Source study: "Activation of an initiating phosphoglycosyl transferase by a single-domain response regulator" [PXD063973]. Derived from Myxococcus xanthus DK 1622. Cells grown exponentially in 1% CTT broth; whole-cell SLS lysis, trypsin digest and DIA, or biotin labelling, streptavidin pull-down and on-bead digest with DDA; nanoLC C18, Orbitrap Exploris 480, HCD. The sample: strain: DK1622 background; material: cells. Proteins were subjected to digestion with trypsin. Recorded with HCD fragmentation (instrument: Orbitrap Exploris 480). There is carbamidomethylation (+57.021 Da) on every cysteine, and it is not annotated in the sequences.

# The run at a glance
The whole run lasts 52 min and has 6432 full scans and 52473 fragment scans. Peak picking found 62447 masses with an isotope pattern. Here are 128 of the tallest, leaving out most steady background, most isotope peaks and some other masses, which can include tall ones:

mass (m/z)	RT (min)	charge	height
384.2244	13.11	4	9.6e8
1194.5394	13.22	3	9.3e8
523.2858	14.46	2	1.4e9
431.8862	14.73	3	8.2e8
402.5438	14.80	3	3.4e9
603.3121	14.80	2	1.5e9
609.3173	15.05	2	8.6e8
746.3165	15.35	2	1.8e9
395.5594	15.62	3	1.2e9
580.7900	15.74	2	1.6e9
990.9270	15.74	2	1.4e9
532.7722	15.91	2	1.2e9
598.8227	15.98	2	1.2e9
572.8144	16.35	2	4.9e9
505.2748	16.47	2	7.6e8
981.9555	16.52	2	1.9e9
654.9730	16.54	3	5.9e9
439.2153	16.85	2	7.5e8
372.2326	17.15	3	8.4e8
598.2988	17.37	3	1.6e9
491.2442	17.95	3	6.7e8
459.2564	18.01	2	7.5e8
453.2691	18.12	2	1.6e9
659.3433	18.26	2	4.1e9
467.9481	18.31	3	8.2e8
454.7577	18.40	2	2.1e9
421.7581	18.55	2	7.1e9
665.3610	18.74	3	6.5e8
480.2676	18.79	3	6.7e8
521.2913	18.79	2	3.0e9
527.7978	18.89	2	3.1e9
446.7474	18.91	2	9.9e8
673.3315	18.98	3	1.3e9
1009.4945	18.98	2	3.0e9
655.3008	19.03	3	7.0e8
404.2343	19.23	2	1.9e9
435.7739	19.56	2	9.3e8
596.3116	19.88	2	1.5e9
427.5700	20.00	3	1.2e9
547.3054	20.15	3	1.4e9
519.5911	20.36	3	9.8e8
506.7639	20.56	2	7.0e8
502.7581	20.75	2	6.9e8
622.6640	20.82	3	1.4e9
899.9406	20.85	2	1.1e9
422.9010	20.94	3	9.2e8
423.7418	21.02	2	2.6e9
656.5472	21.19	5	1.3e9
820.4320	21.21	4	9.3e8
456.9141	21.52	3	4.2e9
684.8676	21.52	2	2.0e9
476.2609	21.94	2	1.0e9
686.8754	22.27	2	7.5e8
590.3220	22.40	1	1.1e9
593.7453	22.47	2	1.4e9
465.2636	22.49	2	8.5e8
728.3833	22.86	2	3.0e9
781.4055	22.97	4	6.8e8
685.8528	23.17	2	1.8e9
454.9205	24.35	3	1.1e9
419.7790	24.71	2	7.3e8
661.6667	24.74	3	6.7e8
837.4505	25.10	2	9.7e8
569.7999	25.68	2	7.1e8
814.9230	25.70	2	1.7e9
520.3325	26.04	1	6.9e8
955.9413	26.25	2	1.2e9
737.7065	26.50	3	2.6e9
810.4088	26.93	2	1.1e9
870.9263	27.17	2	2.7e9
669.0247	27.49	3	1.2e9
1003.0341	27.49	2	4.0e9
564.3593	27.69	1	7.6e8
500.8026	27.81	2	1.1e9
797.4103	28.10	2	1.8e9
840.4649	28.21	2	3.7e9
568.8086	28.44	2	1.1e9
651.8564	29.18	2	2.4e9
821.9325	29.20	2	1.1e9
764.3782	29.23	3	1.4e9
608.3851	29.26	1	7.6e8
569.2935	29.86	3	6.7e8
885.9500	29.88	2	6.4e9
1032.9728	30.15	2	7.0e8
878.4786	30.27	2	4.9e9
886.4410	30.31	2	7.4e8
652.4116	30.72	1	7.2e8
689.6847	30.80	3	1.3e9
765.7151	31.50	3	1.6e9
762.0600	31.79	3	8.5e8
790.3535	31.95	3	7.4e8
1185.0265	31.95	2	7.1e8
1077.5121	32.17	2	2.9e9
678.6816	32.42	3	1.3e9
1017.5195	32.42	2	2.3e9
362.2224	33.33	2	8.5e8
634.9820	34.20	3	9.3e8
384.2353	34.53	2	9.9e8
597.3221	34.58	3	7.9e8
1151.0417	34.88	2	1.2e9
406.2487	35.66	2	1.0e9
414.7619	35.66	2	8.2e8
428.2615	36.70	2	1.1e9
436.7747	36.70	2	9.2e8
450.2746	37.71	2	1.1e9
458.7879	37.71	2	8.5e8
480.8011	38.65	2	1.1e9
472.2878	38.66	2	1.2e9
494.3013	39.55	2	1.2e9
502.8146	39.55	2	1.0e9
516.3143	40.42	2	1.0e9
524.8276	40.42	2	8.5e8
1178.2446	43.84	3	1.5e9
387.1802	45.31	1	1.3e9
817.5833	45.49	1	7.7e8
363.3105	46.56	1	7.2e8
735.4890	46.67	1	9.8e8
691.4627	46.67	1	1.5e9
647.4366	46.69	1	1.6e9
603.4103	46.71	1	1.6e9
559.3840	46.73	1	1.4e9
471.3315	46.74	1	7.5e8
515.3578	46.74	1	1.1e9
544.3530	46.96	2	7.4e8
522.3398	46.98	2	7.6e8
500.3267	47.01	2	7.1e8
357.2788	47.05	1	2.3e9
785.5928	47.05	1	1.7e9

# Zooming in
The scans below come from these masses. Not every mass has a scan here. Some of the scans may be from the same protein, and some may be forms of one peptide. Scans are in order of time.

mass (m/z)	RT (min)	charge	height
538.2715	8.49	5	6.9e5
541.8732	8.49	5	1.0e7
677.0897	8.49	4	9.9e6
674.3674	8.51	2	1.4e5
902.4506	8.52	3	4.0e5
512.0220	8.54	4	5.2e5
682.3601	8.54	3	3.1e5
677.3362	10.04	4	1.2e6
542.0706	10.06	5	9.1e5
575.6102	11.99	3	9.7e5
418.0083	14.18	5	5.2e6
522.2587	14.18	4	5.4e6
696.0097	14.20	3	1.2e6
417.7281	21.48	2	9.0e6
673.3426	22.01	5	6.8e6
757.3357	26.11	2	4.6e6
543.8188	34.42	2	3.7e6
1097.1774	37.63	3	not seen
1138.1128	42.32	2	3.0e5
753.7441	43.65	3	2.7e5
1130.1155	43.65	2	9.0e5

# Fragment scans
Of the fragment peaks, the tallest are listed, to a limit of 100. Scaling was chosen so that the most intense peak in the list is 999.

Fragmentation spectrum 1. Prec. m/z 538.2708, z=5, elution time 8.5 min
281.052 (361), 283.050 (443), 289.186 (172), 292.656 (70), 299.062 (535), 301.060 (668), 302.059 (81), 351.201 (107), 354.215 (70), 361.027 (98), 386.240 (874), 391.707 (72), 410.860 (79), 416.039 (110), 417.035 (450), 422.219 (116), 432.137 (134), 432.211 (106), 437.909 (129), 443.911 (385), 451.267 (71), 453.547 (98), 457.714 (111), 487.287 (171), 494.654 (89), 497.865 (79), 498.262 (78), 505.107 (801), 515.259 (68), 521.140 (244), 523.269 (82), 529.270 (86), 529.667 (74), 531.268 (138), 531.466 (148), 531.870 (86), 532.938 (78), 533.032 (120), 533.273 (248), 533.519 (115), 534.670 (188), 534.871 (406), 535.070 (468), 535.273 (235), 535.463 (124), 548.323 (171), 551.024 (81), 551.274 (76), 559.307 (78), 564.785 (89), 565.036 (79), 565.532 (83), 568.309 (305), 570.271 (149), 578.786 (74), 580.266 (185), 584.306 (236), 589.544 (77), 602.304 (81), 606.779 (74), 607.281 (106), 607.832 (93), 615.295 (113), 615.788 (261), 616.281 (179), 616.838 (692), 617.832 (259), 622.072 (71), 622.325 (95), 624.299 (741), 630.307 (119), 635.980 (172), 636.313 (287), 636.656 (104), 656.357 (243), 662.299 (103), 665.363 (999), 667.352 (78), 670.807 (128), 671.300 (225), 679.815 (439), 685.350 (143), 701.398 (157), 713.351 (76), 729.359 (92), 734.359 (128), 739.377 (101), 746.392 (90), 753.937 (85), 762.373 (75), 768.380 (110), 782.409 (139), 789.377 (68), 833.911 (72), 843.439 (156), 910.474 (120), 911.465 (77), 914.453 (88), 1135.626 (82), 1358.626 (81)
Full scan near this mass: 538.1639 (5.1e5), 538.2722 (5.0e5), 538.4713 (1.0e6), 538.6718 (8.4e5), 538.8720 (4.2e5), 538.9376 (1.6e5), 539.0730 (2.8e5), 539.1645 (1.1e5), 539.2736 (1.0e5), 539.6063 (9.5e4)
What each peak is: {"665.36": "y14++", "386.24": "y4+", "616.84": "y13++", "535.07": "precursor-NH3^5 isotope", "679.82": "b13++", "534.87": "precursor-NH3^5", "443.91": "y14+++", "568.31": "y12++", "636.31": "b19+++ isotope", "615.79": "b12++", "656.36": "y14-H2O++", "584.31": "y6+", "535.27": "precursor-NH3^5 2nd isotope", "671.30": "b13-NH3++", "534.67": "precursor-H2O^5", "580.27": "b11++", "635.98": "b19+++", "289.19": "y3+", "487.29": "y5+", "548.32": "int PPPKGA", "685.35": "y7+", "782.41": "y8+", "432.14": "b4+", "734.36": "b22+++", "670.81": "b13-H2O++", "910.47": "y10+", "607.28": "b12-NH3++", "453.55": "b13+++", "607.83": "y13-H2O++", "1135.63": "y12+", "1358.63": "b13+", "497.87": "y25^5", "410.86": "b12+++", "667.35": "y7-H2O+", "559.31": "y12-H2O++", "606.78": "b12-H2O++", "391.71": "y8++", "451.27": "int PPKGA", "292.66": "y6++", "354.22": "int PKGA", "789.38": "b7+"}
Peptide call: SDNDTKKPTGDAQPPPKGAPTD[Dehydrated]TPAAK
Confidence: 50%
Next best: SDNDTKKPTGDAQPPPKGAPT[Dehydrated]DTPAAK (confidence 20%); SDNDTKKPTGDAQPPPKGAPTDT[Dehydrated]PAAK (confidence 15%)
The peaks do not settle the modification site.
Source protein: 2Fe-2S iron-sulfur cluster binding domain-containing protein (HNV28_23970, A0A7Y4ILJ2)

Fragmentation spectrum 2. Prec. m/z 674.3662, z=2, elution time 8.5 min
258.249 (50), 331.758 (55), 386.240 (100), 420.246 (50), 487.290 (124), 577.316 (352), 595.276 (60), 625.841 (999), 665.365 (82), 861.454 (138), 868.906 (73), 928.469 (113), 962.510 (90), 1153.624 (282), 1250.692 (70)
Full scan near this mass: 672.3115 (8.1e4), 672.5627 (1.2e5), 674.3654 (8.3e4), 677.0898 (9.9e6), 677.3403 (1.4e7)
What each peak is: {"625.84": "y13++", "577.32": "y12++", "1153.62": "y12+", "861.45": "b9+", "487.29": "y5+", "928.47": "y10+", "386.24": "y4+", "962.51": "b10+", "665.37": "precursor-H2O++", "1250.69": "y13+"}
Peptide call: PPPKGAPTDTPAAK
Confidence: 90%
Next best: none close
Source protein: 2Fe-2S iron-sulfur cluster binding domain-containing protein (HNV28_23970, A0A7Y4ILJ2)

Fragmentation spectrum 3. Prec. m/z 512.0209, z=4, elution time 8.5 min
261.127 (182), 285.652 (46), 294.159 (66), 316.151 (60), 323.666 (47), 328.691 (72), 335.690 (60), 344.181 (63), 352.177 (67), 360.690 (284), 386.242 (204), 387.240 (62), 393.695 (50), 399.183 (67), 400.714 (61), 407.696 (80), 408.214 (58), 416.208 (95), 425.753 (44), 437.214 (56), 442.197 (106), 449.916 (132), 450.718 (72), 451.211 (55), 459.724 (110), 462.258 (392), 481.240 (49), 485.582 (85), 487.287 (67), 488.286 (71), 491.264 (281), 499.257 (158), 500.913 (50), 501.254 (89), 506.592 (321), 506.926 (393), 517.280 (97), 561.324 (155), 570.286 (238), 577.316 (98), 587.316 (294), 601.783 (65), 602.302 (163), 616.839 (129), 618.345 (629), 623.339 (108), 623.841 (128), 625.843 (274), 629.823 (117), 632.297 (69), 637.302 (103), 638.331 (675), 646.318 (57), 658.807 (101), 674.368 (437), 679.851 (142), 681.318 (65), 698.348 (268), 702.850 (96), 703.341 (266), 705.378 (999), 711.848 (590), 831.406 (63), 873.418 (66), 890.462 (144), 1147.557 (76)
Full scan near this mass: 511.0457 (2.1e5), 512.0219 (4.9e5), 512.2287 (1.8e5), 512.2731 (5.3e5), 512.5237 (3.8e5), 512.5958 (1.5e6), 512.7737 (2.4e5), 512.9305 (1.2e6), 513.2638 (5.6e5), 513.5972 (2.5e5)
Relative to scan 2, this peptide measures about 697.34 Da heavier. Recurring here: that scan's y4+, y5+, y12++ and y13++.
What each peak is: {"674.37": "y14++", "625.84": "y13++", "698.35": "b7+", "570.29": "b6+", "386.24": "y4+", "499.26": "b5+", "449.92": "y14+++", "616.84": "y13-H2O++", "623.84": "b13++ isotope", "623.34": "b13++", "442.20": "int PTGDA", "577.32": "y12++", "487.29": "y5+", "681.32": "b7-NH3+", "400.71": "y8++", "481.24": "b5-H2O+", "285.65": "b6++"}
Peptide call: KPTGDAQPPPKGAPTDTPAAK
Confidence: 90%
Next best: none close
Source protein: 2Fe-2S iron-sulfur cluster binding domain-containing protein (HNV28_23970, A0A7Y4ILJ2)
Probably co-isolated: LM[Oxidation]KQEGQSGVSEVK (3+, m/z 512.60): b2+ 261.13, y4+ 462.26, b4+ 517.28, y5+ 561.32, y6+ 618.35, y7+ 705.38, b7+ 831.41, y9+ 890.46, y11+ 1147.56

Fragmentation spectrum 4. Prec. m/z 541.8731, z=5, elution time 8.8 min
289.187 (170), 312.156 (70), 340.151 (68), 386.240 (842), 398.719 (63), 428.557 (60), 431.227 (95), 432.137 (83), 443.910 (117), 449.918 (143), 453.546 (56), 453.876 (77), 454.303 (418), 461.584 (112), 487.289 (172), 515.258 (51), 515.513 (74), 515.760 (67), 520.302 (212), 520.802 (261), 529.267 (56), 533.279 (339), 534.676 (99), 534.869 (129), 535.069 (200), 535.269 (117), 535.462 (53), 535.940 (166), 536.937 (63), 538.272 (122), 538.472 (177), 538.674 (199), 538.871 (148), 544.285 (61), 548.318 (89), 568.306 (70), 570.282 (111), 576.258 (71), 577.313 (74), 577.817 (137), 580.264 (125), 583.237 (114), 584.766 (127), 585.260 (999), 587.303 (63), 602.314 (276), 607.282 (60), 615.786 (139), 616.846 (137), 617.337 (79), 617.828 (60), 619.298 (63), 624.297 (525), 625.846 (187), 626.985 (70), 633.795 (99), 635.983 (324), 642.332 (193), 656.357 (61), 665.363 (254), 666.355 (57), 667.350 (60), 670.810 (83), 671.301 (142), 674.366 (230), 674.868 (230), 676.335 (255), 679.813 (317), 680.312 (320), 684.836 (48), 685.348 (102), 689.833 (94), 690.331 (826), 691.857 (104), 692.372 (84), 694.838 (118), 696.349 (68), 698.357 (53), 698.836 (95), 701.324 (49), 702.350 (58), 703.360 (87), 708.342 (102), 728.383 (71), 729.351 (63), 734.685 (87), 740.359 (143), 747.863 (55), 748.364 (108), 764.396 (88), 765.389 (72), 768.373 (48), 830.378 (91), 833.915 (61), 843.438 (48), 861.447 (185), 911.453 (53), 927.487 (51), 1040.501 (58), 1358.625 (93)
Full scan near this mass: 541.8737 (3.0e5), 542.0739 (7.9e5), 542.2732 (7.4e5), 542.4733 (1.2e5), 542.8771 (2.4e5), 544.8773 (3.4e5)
Compared with scan 3, the neutral mass is about 660.27 Da heavier. Shared peaks include scan 3's y4+, y5+, y12++, y13++, y14++ and y14+++. Moved by the same mass, divided by the ion's charge: scan 3's b6++ to 615.79 (b12++ here), b7+ to 1358.63 (b13+ here).
What each peak is: {"386.24": "y4+", "635.98": "b19+++", "680.31": "b13++ isotope", "679.81": "b13++", "602.31": "y6+", "665.36": "y14-H2O++", "674.87": "y14++ isotope", "674.37": "y14++", "538.67": "precursor-NH3^5 isotope", "625.85": "y13++", "538.47": "precursor-NH3^5", "487.29": "y5+", "289.19": "y3+", "538.87": "precursor-NH3^5 2nd isotope", "740.36": "b22+++", "449.92": "y14+++", "671.30": "b13-NH3++", "615.79": "b12++", "616.85": "y13-H2O++", "580.26": "b11++", "538.27": "precursor-H2O^5", "685.35": "y7-H2O+", "1358.63": "b13+", "548.32": "int PPPKGA", "703.36": "y7+", "432.14": "b4+", "670.81": "b13-H2O++", "617.34": "y13-NH3++", "453.88": "b13+++ isotope", "577.31": "y12++", "568.31": "y12-H2O++", "453.55": "b13+++", "911.45": "y10-NH3+"}
Peptide call: SDNDTKKPTGDAQPPPKGAPTDTPAAK
Confidence: 90%
Next best: none close
Source protein: 2Fe-2S iron-sulfur cluster binding domain-containing protein (HNV28_23970, A0A7Y4ILJ2)

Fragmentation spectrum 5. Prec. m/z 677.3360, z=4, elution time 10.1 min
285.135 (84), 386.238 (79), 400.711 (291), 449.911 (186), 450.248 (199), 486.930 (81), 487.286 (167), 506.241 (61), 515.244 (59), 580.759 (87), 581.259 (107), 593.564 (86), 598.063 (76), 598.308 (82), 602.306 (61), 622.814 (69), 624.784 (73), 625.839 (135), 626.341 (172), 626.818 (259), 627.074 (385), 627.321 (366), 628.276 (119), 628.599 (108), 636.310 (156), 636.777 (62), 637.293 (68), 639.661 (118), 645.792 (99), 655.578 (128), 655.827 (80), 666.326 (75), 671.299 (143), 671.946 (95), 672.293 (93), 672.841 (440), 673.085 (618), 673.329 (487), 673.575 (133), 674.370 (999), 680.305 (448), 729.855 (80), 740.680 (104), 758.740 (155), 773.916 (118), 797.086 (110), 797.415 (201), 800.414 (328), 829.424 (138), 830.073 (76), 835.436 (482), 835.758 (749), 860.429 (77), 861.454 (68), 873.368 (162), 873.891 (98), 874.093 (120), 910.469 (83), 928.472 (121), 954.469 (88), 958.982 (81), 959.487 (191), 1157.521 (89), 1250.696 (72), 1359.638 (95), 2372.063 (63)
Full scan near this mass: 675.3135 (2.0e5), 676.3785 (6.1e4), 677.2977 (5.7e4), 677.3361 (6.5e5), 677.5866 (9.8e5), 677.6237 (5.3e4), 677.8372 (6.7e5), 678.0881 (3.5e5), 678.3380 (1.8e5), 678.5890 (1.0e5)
What each peak is: {"674.37": "y14++", "673.09": "precursor-NH3++++", "835.44": "y25+++", "680.31": "b13++", "672.84": "precursor-H2O++++", "627.07": "y25++++ isotope", "627.32": "y25++++ 2nd isotope", "800.41": "y8+", "400.71": "y8++", "626.82": "y25++++", "797.42": "y24+++ isotope", "450.25": "y14+++ isotope", "449.91": "y14+++", "626.34": "y13++ isotope", "487.29": "y5+", "636.31": "b19+++", "758.74": "y23+++", "671.30": "b13-H2O++", "625.84": "y13++", "655.58": "y26++++", "928.47": "y10+", "773.92": "y16++", "639.66": "y20+++", "797.09": "y24+++", "581.26": "b11++ isotope", "740.68": "b22+++", "580.76": "b11++", "910.47": "y19++", "598.31": "y24++++ isotope", "958.98": "y20++", "655.83": "y26++++ isotope", "386.24": "y4+", "598.06": "y24++++", "1250.70": "y13+", "602.31": "y6+"}
Peptide call: SDN[Deamidated]DTKKPTGDAQPPPKGAPTDTPAAK
Confidence: 45%
Next best: none close
Source protein: 2Fe-2S iron-sulfur cluster binding domain-containing protein (HNV28_23970, A0A7Y4ILJ2), if the peptide is right

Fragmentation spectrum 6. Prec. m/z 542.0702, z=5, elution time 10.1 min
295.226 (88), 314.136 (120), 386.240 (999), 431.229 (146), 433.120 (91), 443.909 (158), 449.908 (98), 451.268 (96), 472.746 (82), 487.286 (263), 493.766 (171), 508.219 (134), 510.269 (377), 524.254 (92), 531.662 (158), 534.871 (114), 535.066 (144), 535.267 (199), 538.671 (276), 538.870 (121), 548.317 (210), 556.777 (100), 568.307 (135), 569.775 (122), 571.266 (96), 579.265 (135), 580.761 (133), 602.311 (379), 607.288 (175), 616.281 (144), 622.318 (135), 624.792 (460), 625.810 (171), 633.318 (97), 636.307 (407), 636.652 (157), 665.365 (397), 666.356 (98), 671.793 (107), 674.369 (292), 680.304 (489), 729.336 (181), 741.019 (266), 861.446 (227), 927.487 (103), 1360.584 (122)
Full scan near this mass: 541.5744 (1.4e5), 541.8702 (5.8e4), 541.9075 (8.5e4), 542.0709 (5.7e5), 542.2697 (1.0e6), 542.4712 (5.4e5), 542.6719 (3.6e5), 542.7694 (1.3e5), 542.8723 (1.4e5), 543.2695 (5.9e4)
Compared with scan 4, the neutral mass is about 0.99 Da heavier. The peaks in common include scan 4's y4+, y5+, y6+, y14++ and y14+++. Moved by the same mass, divided by the ion's charge: that scan's b4+ to 433.12, b11++ to 580.76, b12++ to 616.28, b13++ to 680.30, b19+++ to 636.31.
What each peak is: {"386.24": "y4+", "680.30": "b13++", "636.31": "b19+++", "665.37": "y14-H2O++", "602.31": "y6+", "674.37": "y14++", "538.67": "precursor-NH3^5", "487.29": "y5+", "548.32": "int PPPKGA", "616.28": "b12++", "568.31": "y12-H2O++", "580.76": "b11++", "538.87": "precursor-NH3^5 isotope", "314.14": "int PTD", "671.79": "b13-NH3++", "449.91": "y14+++", "451.27": "int PPKGA", "433.12": "b4+"}
Peptide call: SDN[Deamidated]DTKKPTGDAQPPPKGAPTDTPAAK
Confidence: 80%
Next best: none close
Source protein: 2Fe-2S iron-sulfur cluster binding domain-containing protein (HNV28_23970, A0A7Y4ILJ2), if the peptide is right

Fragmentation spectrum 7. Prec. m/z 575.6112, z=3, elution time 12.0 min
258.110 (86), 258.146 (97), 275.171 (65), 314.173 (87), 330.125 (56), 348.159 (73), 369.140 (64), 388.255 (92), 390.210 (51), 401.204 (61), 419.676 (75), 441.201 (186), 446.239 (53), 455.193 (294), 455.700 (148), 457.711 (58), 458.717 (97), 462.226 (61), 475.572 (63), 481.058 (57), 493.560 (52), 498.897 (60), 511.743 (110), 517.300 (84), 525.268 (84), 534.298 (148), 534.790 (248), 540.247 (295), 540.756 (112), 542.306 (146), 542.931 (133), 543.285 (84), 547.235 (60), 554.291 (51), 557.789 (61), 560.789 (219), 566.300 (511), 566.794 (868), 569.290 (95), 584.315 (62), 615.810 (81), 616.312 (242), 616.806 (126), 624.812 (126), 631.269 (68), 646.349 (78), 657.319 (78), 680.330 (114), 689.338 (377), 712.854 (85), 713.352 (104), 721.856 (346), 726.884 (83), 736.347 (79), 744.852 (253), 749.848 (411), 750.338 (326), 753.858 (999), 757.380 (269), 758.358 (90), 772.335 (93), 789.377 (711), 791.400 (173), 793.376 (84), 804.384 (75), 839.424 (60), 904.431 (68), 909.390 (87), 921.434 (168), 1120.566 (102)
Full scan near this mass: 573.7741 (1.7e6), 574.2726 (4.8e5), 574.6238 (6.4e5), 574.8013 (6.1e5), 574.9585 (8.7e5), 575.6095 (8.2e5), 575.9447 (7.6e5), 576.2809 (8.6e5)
What each peak is: {"753.86": "y12++", "789.38": "y13++", "689.34": "y11++", "721.86": "y12-CH4SO++", "540.25": "b9++", "757.38": "y13-CH4SO++", "744.85": "y12-H2O++", "560.79": "y9++", "921.43": "y7+", "624.81": "y10++", "680.33": "y11-H2O++", "1120.57": "y9+", "258.15": "y2-NH3+", "388.26": "y3+", "517.30": "y4+", "793.38": "y6+", "525.27": "y8++", "615.81": "y10-H2O++", "804.38": "b7+", "348.16": "b3+", "275.17": "y2+"}
Peptide call: FAEEQAKQM[Oxidation]EELQK
Confidence: 99%
Next best: none close
Source protein: Adventurous gliding motility protein AglT (aglT, Q1D2U6)

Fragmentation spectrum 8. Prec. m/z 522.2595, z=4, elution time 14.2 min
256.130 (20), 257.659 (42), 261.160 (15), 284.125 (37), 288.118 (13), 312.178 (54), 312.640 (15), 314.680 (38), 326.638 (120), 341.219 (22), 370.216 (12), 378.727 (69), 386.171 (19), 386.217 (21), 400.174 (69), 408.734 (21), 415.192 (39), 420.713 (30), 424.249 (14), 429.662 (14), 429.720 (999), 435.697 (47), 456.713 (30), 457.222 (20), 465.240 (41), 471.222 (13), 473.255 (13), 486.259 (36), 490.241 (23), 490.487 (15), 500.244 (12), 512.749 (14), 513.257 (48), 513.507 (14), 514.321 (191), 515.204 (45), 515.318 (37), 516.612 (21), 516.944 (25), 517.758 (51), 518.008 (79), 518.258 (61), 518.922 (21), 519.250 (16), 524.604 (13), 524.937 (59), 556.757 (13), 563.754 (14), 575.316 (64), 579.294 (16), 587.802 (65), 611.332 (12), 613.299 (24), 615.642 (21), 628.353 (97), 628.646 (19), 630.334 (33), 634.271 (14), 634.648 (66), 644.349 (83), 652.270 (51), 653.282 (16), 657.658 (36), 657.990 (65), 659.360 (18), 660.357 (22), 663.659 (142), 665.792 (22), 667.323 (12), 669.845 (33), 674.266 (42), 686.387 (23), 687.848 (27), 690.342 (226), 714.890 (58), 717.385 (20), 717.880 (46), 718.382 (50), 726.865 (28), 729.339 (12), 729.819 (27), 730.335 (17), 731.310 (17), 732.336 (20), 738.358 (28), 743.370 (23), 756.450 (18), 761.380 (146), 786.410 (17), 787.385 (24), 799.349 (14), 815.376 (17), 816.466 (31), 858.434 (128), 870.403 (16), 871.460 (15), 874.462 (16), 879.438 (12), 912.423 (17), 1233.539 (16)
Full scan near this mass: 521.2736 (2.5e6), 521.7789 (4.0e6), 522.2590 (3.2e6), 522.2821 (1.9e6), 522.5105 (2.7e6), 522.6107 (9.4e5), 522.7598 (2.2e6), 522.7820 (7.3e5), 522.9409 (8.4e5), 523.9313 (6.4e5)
What each peak is: {"663.66": "y18+++", "326.64": "b7++", "628.35": "y5+", "644.35": "y11++", "518.01": "precursor-NH3++++", "378.73": "y6++", "400.17": "b8++", "634.65": "y17+++", "587.80": "y10++", "518.26": "precursor-NH3++++ isotope", "517.76": "precursor-H2O++++", "652.27": "b7+", "718.38": "y12++ isotope", "717.88": "y12++", "515.20": "b6+", "257.66": "y4++", "314.68": "y5++", "456.71": "b9++", "665.79": "b13++", "615.64": "y16+++", "756.45": "y6+", "912.42": "b9+", "786.41": "y13++", "579.29": "y10-NH3++", "563.75": "b11-H2O++", "524.60": "y13+++", "288.12": "int TAD", "879.44": "y15++", "370.22": "y6-NH3++", "611.33": "y5-NH3+"}
Peptide call: PSGSADHFLMTADKNPNRK
Confidence: 90%
Next best: none close

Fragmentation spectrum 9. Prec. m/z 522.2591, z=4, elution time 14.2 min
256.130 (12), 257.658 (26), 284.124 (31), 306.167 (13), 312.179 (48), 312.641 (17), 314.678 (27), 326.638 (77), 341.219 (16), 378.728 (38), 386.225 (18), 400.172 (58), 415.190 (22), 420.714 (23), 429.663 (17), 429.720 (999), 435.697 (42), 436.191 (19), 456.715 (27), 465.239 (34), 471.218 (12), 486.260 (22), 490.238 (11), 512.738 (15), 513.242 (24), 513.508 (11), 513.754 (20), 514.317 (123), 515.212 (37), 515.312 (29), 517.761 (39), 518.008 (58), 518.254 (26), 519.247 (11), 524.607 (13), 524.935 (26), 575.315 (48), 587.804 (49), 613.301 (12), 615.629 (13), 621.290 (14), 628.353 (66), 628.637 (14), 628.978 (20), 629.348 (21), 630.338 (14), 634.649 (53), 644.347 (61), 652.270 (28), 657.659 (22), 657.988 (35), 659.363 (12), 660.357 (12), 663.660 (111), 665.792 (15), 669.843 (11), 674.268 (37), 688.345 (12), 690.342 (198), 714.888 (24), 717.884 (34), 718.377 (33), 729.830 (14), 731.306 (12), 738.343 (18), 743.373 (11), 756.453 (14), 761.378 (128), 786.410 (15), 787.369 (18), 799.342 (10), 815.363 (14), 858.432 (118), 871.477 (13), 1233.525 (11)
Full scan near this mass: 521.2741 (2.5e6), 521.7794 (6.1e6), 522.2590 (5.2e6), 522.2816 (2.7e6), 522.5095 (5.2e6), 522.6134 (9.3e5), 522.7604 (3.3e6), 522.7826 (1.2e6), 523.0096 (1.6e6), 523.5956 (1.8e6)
The same precursor as scan 8 and at about the same time. Shared peaks include that scan's y6++, y10++, y11++, y12++, y13++, y13+++, y17+++ and y18+++.
What each peak is: {"514.32": "y4+", "663.66": "y18+++", "326.64": "b7++", "628.35": "y5+", "644.35": "y11++", "518.01": "precursor-NH3++++", "400.17": "b8++", "634.65": "y17+++", "587.80": "y10++", "517.76": "precursor-H2O++++", "378.73": "y6++", "515.21": "b6+", "717.88": "y12++", "652.27": "b7+", "314.68": "y5++", "456.72": "b9++", "518.25": "precursor-NH3++++ isotope", "257.66": "y4++", "665.79": "b13++", "786.41": "y13++", "729.83": "b14++", "756.45": "y6+", "871.48": "y7+", "524.61": "y13+++", "306.17": "y5-NH3++", "799.34": "b8+"}
Peptide call: PSGSADHFLMTADKNPNRK
Confidence: 90%
Next best: none close

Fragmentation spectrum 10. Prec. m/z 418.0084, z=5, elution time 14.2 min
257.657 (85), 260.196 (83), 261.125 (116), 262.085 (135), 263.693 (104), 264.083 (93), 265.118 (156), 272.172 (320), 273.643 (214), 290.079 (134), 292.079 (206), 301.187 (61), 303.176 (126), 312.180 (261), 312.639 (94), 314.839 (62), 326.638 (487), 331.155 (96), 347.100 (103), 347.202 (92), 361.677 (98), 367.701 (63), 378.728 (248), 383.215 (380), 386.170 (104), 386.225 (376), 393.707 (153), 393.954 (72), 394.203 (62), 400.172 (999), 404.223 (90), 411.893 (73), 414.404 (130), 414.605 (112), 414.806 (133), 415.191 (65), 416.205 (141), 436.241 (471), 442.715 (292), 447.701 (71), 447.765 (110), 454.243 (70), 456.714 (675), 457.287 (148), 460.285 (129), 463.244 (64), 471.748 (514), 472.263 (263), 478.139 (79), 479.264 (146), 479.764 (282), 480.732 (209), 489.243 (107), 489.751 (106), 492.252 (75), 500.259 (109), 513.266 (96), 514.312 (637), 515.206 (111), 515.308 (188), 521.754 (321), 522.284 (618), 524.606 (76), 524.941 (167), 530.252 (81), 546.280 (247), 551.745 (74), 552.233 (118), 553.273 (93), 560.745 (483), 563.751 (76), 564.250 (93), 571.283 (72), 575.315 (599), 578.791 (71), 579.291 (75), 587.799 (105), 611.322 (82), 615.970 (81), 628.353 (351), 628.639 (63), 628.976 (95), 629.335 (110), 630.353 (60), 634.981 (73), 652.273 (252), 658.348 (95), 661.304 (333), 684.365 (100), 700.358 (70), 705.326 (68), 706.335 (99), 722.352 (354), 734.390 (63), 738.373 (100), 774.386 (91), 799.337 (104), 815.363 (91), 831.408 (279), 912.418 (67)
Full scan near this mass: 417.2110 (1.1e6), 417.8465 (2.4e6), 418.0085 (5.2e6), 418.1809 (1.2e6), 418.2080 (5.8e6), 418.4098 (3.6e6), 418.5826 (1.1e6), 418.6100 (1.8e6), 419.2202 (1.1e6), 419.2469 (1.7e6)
Same neutral mass as scan 9, in a different charge state and at about the same time. The peaks in common include scan 9's b8++, b9++, y4+, y4++, y5+, y6++, y10++ and y13+++.
What each peak is: {"400.17": "b8++", "456.71": "b9++", "514.31": "y4+", "522.28": "y9++", "326.64": "b7++", "436.24": "y7++", "628.35": "y5+", "652.27": "b7+", "378.73": "y6++", "414.81": "precursor-NH3^5 isotope", "414.40": "precursor-H2O^5", "414.61": "precursor-NH3^5", "515.21": "b6+", "587.80": "y10++", "799.34": "b8+", "564.25": "b11-H2O++ isotope", "257.66": "y4++", "611.32": "y5-NH3+", "524.61": "y13+++", "563.75": "b11-H2O++", "579.29": "y10-NH3++", "447.70": "b9-H2O++", "578.79": "y10-H2O++", "454.24": "int KNPN", "912.42": "b9+", "463.24": "y8-NH3++", "314.84": "y8+++"}
Peptide call: PSGSADHFLMTADKNPNRK
Confidence: 90%
Next best: none close
Probably co-isolated: MCEGLDYAHR (3+, m/z 417.85): b2+ 292.08, y2+ 312.18, y3+ 383.22, b4+ 478.14, y4+ 546.28, y5+ 661.30, y6+ 774.39, y7+ 831.41

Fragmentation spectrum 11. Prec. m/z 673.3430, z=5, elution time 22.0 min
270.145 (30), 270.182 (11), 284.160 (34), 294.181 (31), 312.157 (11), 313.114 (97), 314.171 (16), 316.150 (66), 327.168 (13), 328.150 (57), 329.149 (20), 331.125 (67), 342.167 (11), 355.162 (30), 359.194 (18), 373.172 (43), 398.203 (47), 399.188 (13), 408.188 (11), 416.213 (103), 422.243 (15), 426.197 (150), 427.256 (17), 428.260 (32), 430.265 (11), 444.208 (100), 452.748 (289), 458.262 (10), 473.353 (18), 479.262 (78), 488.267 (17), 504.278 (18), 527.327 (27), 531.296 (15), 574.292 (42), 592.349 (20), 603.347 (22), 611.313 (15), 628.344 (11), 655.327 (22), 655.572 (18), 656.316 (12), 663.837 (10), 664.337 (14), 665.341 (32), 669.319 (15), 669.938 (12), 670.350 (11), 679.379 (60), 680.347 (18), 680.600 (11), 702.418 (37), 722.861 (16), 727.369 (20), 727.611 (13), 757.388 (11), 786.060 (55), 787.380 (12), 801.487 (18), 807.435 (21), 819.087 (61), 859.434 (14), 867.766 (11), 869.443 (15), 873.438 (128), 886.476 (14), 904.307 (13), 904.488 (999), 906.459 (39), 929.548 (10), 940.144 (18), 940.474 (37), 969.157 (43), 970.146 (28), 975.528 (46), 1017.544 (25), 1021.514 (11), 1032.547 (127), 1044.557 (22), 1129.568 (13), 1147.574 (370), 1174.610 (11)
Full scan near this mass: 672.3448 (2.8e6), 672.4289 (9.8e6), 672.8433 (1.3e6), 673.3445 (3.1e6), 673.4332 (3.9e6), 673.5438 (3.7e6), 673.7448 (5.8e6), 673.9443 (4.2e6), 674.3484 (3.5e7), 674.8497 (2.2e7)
What each peak is: {"873.44": "y24+++", "819.09": "y23+++", "786.06": "y22+++", "969.16": "y27+++", "906.46": "y25+++", "940.47": "y26+++ isotope", "284.16": "b3-H2O+", "359.19": "b4+", "940.14": "y26+++", "669.94": "precursor-NH3^5", "430.27": "a5+", "1174.61": "y10+", "458.26": "b5+"}
Peptide call: STLGVSTVYVGGRPSGSADHFLMTADKNPNRK
Confidence: 80%
Next best: STLGVSTVYVGGRPSGAADHFLM[Oxidation]TADKNPNRK (confidence 5%)
More than one peptide fits the precursor and some of the fragments.
Source protein: a variant or close relative of 2Fe-2S iron-sulfur cluster binding domain-containing protein (HNV28_23970, A0A7Y4ILJ2), if the peptide is right
Probably co-isolated: GNEDQVVVDITR (2+, m/z 672.84): y4+ 504.28, y5+ 603.35, y6+ 702.42, y7+ 801.49, y8+ 929.55

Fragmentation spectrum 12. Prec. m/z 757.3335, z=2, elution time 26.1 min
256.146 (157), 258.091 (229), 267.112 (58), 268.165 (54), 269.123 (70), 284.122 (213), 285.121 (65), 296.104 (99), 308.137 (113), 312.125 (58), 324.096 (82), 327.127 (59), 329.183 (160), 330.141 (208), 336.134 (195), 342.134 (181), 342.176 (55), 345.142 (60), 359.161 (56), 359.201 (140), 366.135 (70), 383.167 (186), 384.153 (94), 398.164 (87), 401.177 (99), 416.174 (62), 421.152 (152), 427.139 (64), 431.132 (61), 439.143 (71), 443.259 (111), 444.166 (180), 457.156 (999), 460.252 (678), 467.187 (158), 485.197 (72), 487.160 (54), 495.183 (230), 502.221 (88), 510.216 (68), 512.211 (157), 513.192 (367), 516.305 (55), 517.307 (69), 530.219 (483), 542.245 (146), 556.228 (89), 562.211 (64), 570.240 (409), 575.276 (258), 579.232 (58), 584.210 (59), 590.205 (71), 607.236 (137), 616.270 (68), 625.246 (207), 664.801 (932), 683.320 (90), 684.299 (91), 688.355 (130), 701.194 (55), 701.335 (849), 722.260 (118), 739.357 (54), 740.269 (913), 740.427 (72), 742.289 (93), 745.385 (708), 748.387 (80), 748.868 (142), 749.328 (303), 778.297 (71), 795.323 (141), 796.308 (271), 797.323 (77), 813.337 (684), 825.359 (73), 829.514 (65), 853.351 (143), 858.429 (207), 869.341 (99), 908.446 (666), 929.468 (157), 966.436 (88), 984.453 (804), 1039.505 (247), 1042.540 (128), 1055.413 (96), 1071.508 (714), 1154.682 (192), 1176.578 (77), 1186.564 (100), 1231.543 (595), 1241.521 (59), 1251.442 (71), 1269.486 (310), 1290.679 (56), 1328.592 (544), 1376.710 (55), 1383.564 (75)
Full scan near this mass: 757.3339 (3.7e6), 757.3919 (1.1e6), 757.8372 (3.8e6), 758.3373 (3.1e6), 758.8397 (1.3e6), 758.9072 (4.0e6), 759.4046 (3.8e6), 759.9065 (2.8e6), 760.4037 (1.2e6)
What each peak is: {"457.16": "int PEDD", "701.34": "y6+", "984.45": "y9+", "813.34": "b9+", "1328.59": "y13+", "530.22": "b6+", "570.24": "int PEDDL", "513.19": "b6-NH3+", "1269.49": "b13+", "796.31": "b9-NH3+", "284.12": "int EPG", "330.14": "b4+", "625.25": "int PGEPED", "383.17": "b5-H2O+", "512.21": "b6-H2O+", "795.32": "b9-H2O+", "401.18": "b5+", "384.15": "b5-NH3+", "684.30": "b8+", "683.32": "y6-H2O+", "966.44": "y9-H2O+", "510.22": "int PGEPE", "345.14": "int GSAE"}
Peptide call: NAGSAEPGEPEDDLL
Confidence: 99%
Next best: none close
Source protein: Adventurous gliding motility protein AglT (aglT, Q1D2U6)

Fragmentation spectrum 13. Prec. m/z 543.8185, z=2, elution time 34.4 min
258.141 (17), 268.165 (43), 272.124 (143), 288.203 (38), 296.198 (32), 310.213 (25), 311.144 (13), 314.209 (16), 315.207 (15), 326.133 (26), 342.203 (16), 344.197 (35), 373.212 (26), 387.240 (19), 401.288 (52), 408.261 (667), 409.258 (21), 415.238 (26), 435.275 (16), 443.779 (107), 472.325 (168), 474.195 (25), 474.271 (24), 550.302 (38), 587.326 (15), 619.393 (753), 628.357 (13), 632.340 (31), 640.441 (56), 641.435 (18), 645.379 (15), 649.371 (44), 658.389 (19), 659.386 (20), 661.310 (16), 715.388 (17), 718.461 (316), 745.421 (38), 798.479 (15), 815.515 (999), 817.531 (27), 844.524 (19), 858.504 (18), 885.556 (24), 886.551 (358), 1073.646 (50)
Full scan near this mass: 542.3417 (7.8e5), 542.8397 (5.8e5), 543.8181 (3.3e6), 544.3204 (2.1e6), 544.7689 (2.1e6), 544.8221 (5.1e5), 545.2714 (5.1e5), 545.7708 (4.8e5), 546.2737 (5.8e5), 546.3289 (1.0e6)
What each peak is: {"815.52": "y7+", "619.39": "y5+", "408.26": "y7++", "886.55": "y8+", "718.46": "y6+", "472.33": "y4+", "272.12": "b3+", "443.78": "y8++", "401.29": "y3+", "268.17": "int APV", "288.20": "y2+", "344.20": "int PVF"}
Peptide call: AEAPVFALLR
Confidence: 99%
Next best: none close
Source protein: Adventurous gliding motility protein AglT (aglT, Q1D2U6)

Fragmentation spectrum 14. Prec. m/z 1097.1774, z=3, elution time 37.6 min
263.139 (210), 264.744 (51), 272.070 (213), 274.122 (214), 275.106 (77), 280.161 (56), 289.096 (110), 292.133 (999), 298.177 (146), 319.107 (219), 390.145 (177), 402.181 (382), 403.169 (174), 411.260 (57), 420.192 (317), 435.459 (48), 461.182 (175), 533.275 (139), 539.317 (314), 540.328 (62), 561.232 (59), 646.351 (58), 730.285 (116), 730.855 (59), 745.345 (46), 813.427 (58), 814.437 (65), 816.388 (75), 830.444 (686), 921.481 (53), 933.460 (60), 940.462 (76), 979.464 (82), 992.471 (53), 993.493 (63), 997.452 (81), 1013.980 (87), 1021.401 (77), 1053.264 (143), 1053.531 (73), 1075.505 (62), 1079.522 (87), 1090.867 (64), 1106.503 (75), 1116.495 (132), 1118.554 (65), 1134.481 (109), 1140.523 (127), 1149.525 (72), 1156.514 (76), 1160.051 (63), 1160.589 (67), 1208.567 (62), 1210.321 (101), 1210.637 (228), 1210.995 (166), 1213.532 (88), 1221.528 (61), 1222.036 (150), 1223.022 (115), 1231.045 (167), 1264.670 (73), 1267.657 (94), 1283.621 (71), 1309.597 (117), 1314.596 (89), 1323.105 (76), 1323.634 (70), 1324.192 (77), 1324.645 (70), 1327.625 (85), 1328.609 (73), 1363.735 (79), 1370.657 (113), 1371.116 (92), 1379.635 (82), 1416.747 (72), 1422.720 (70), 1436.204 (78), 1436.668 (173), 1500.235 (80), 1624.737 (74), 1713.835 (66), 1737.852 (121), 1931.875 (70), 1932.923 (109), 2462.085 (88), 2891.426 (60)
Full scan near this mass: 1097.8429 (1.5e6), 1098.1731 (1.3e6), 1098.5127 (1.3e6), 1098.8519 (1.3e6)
What each peak is: nothing assigned
Peptide call: unassigned

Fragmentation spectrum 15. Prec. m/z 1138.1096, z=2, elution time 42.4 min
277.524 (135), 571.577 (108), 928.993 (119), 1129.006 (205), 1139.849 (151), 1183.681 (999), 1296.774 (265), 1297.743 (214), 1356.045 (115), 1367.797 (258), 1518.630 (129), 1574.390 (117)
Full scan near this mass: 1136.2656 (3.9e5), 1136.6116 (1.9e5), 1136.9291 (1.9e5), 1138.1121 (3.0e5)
What each peak is: {"1183.68": "y11+", "1296.77": "y12+", "1367.80": "y13+"}
Peptide call: YIAM[Oxidation]AGGEVALPAEAPVFALLR
Confidence: 60%
Next best: none close
Source protein: Adventurous gliding motility protein AglT (aglT, Q1D2U6), if the peptide is right

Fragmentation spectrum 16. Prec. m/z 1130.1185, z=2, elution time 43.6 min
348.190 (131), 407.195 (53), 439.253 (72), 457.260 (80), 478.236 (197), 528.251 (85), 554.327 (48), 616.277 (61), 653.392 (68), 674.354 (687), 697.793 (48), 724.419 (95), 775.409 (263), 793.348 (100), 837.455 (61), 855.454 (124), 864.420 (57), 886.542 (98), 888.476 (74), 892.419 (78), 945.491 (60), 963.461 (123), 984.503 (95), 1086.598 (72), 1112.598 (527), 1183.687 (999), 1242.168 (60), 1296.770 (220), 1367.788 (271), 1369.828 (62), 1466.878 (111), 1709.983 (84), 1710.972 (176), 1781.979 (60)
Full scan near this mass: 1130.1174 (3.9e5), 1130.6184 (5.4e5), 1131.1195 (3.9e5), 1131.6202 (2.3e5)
What each peak is: {"1183.69": "y11+", "1367.79": "y13+", "1296.77": "y12+", "348.19": "b3+", "963.46": "b10+", "1466.88": "y14+", "793.35": "b8+", "886.54": "y8+", "1709.98": "y17+", "892.42": "b9+"}
Peptide call: YIAMAGGEVALPAEAPVFALLR
Confidence: 90%
Next best: none close
Source protein: Adventurous gliding motility protein AglT (aglT, Q1D2U6)

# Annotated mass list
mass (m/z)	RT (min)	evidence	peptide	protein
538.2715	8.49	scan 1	SDNDTKKPTGDAQPPPKGAPTD[Dehydrated]TPAAK (site uncertain)	2Fe-2S iron-sulfur cluster binding domain-containing protein (A0A7Y4ILJ2)
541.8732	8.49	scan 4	SDNDTKKPTGDAQPPPKGAPTDTPAAK	2Fe-2S iron-sulfur cluster binding domain-containing protein (A0A7Y4ILJ2)
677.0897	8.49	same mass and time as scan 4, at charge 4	SDNDTKKPTGDAQPPPKGAPTDTPAAK	2Fe-2S iron-sulfur cluster binding domain-containing protein (A0A7Y4ILJ2)
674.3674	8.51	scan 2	PPPKGAPTDTPAAK	2Fe-2S iron-sulfur cluster binding domain-containing protein (A0A7Y4ILJ2)
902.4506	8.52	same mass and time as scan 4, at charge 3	SDNDTKKPTGDAQPPPKGAPTDTPAAK	2Fe-2S iron-sulfur cluster binding domain-containing protein (A0A7Y4ILJ2)
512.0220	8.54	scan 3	KPTGDAQPPPKGAPTDTPAAK	2Fe-2S iron-sulfur cluster binding domain-containing protein (A0A7Y4ILJ2)
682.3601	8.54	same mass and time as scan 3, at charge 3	KPTGDAQPPPKGAPTDTPAAK	2Fe-2S iron-sulfur cluster binding domain-containing protein (A0A7Y4ILJ2)
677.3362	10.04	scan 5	SDN[Deamidated]DTKKPTGDAQPPPKGAPTDTPAAK (only a guess)	2Fe-2S iron-sulfur cluster binding domain-containing protein (A0A7Y4ILJ2), if the peptide is right
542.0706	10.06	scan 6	SDN[Deamidated]DTKKPTGDAQPPPKGAPTDTPAAK (uncertain)	2Fe-2S iron-sulfur cluster binding domain-containing protein (A0A7Y4ILJ2), if the peptide is right
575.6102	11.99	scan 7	FAEEQAKQM[Oxidation]EELQK	aglT
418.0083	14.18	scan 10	PSGSADHFLMTADKNPNRK	-
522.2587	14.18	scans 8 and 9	PSGSADHFLMTADKNPNRK	-
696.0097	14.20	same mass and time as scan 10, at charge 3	PSGSADHFLMTADKNPNRK	-
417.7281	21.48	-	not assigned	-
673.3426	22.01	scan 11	STLGVSTVYVGGRPSGSADHFLMTADKNPNRK (uncertain)	a variant or close relative of 2Fe-2S iron-sulfur cluster binding domain-containing protein (A0A7Y4ILJ2), if the peptide is right
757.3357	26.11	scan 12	NAGSAEPGEPEDDLL	aglT
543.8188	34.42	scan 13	AEAPVFALLR	aglT
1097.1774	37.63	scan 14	not assigned	-
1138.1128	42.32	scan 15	YIAM[Oxidation]AGGEVALPAEAPVFALLR (uncertain)	aglT, if the peptide is right
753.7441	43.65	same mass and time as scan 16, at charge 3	YIAMAGGEVALPAEAPVFALLR	aglT
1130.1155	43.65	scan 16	YIAMAGGEVALPAEAPVFALLR	aglT

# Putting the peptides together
- Scans 1, 2, 3 and 4: 3 peptides of 2Fe-2S iron-sulfur cluster binding domain-containing protein (HNV28_23970, A0A7Y4ILJ2). These scans cover residues 2-28 of its 626 residues. Scans 5, 6 and 11 may belong here too.
- Scans 7, 12, 13 and 16: 4 peptides of Adventurous gliding motility protein AglT (aglT, Q1D2U6). These scans cover residues 359-380, 394-407 and 464-478 of its 478 residues. Scan 15 may belong here too.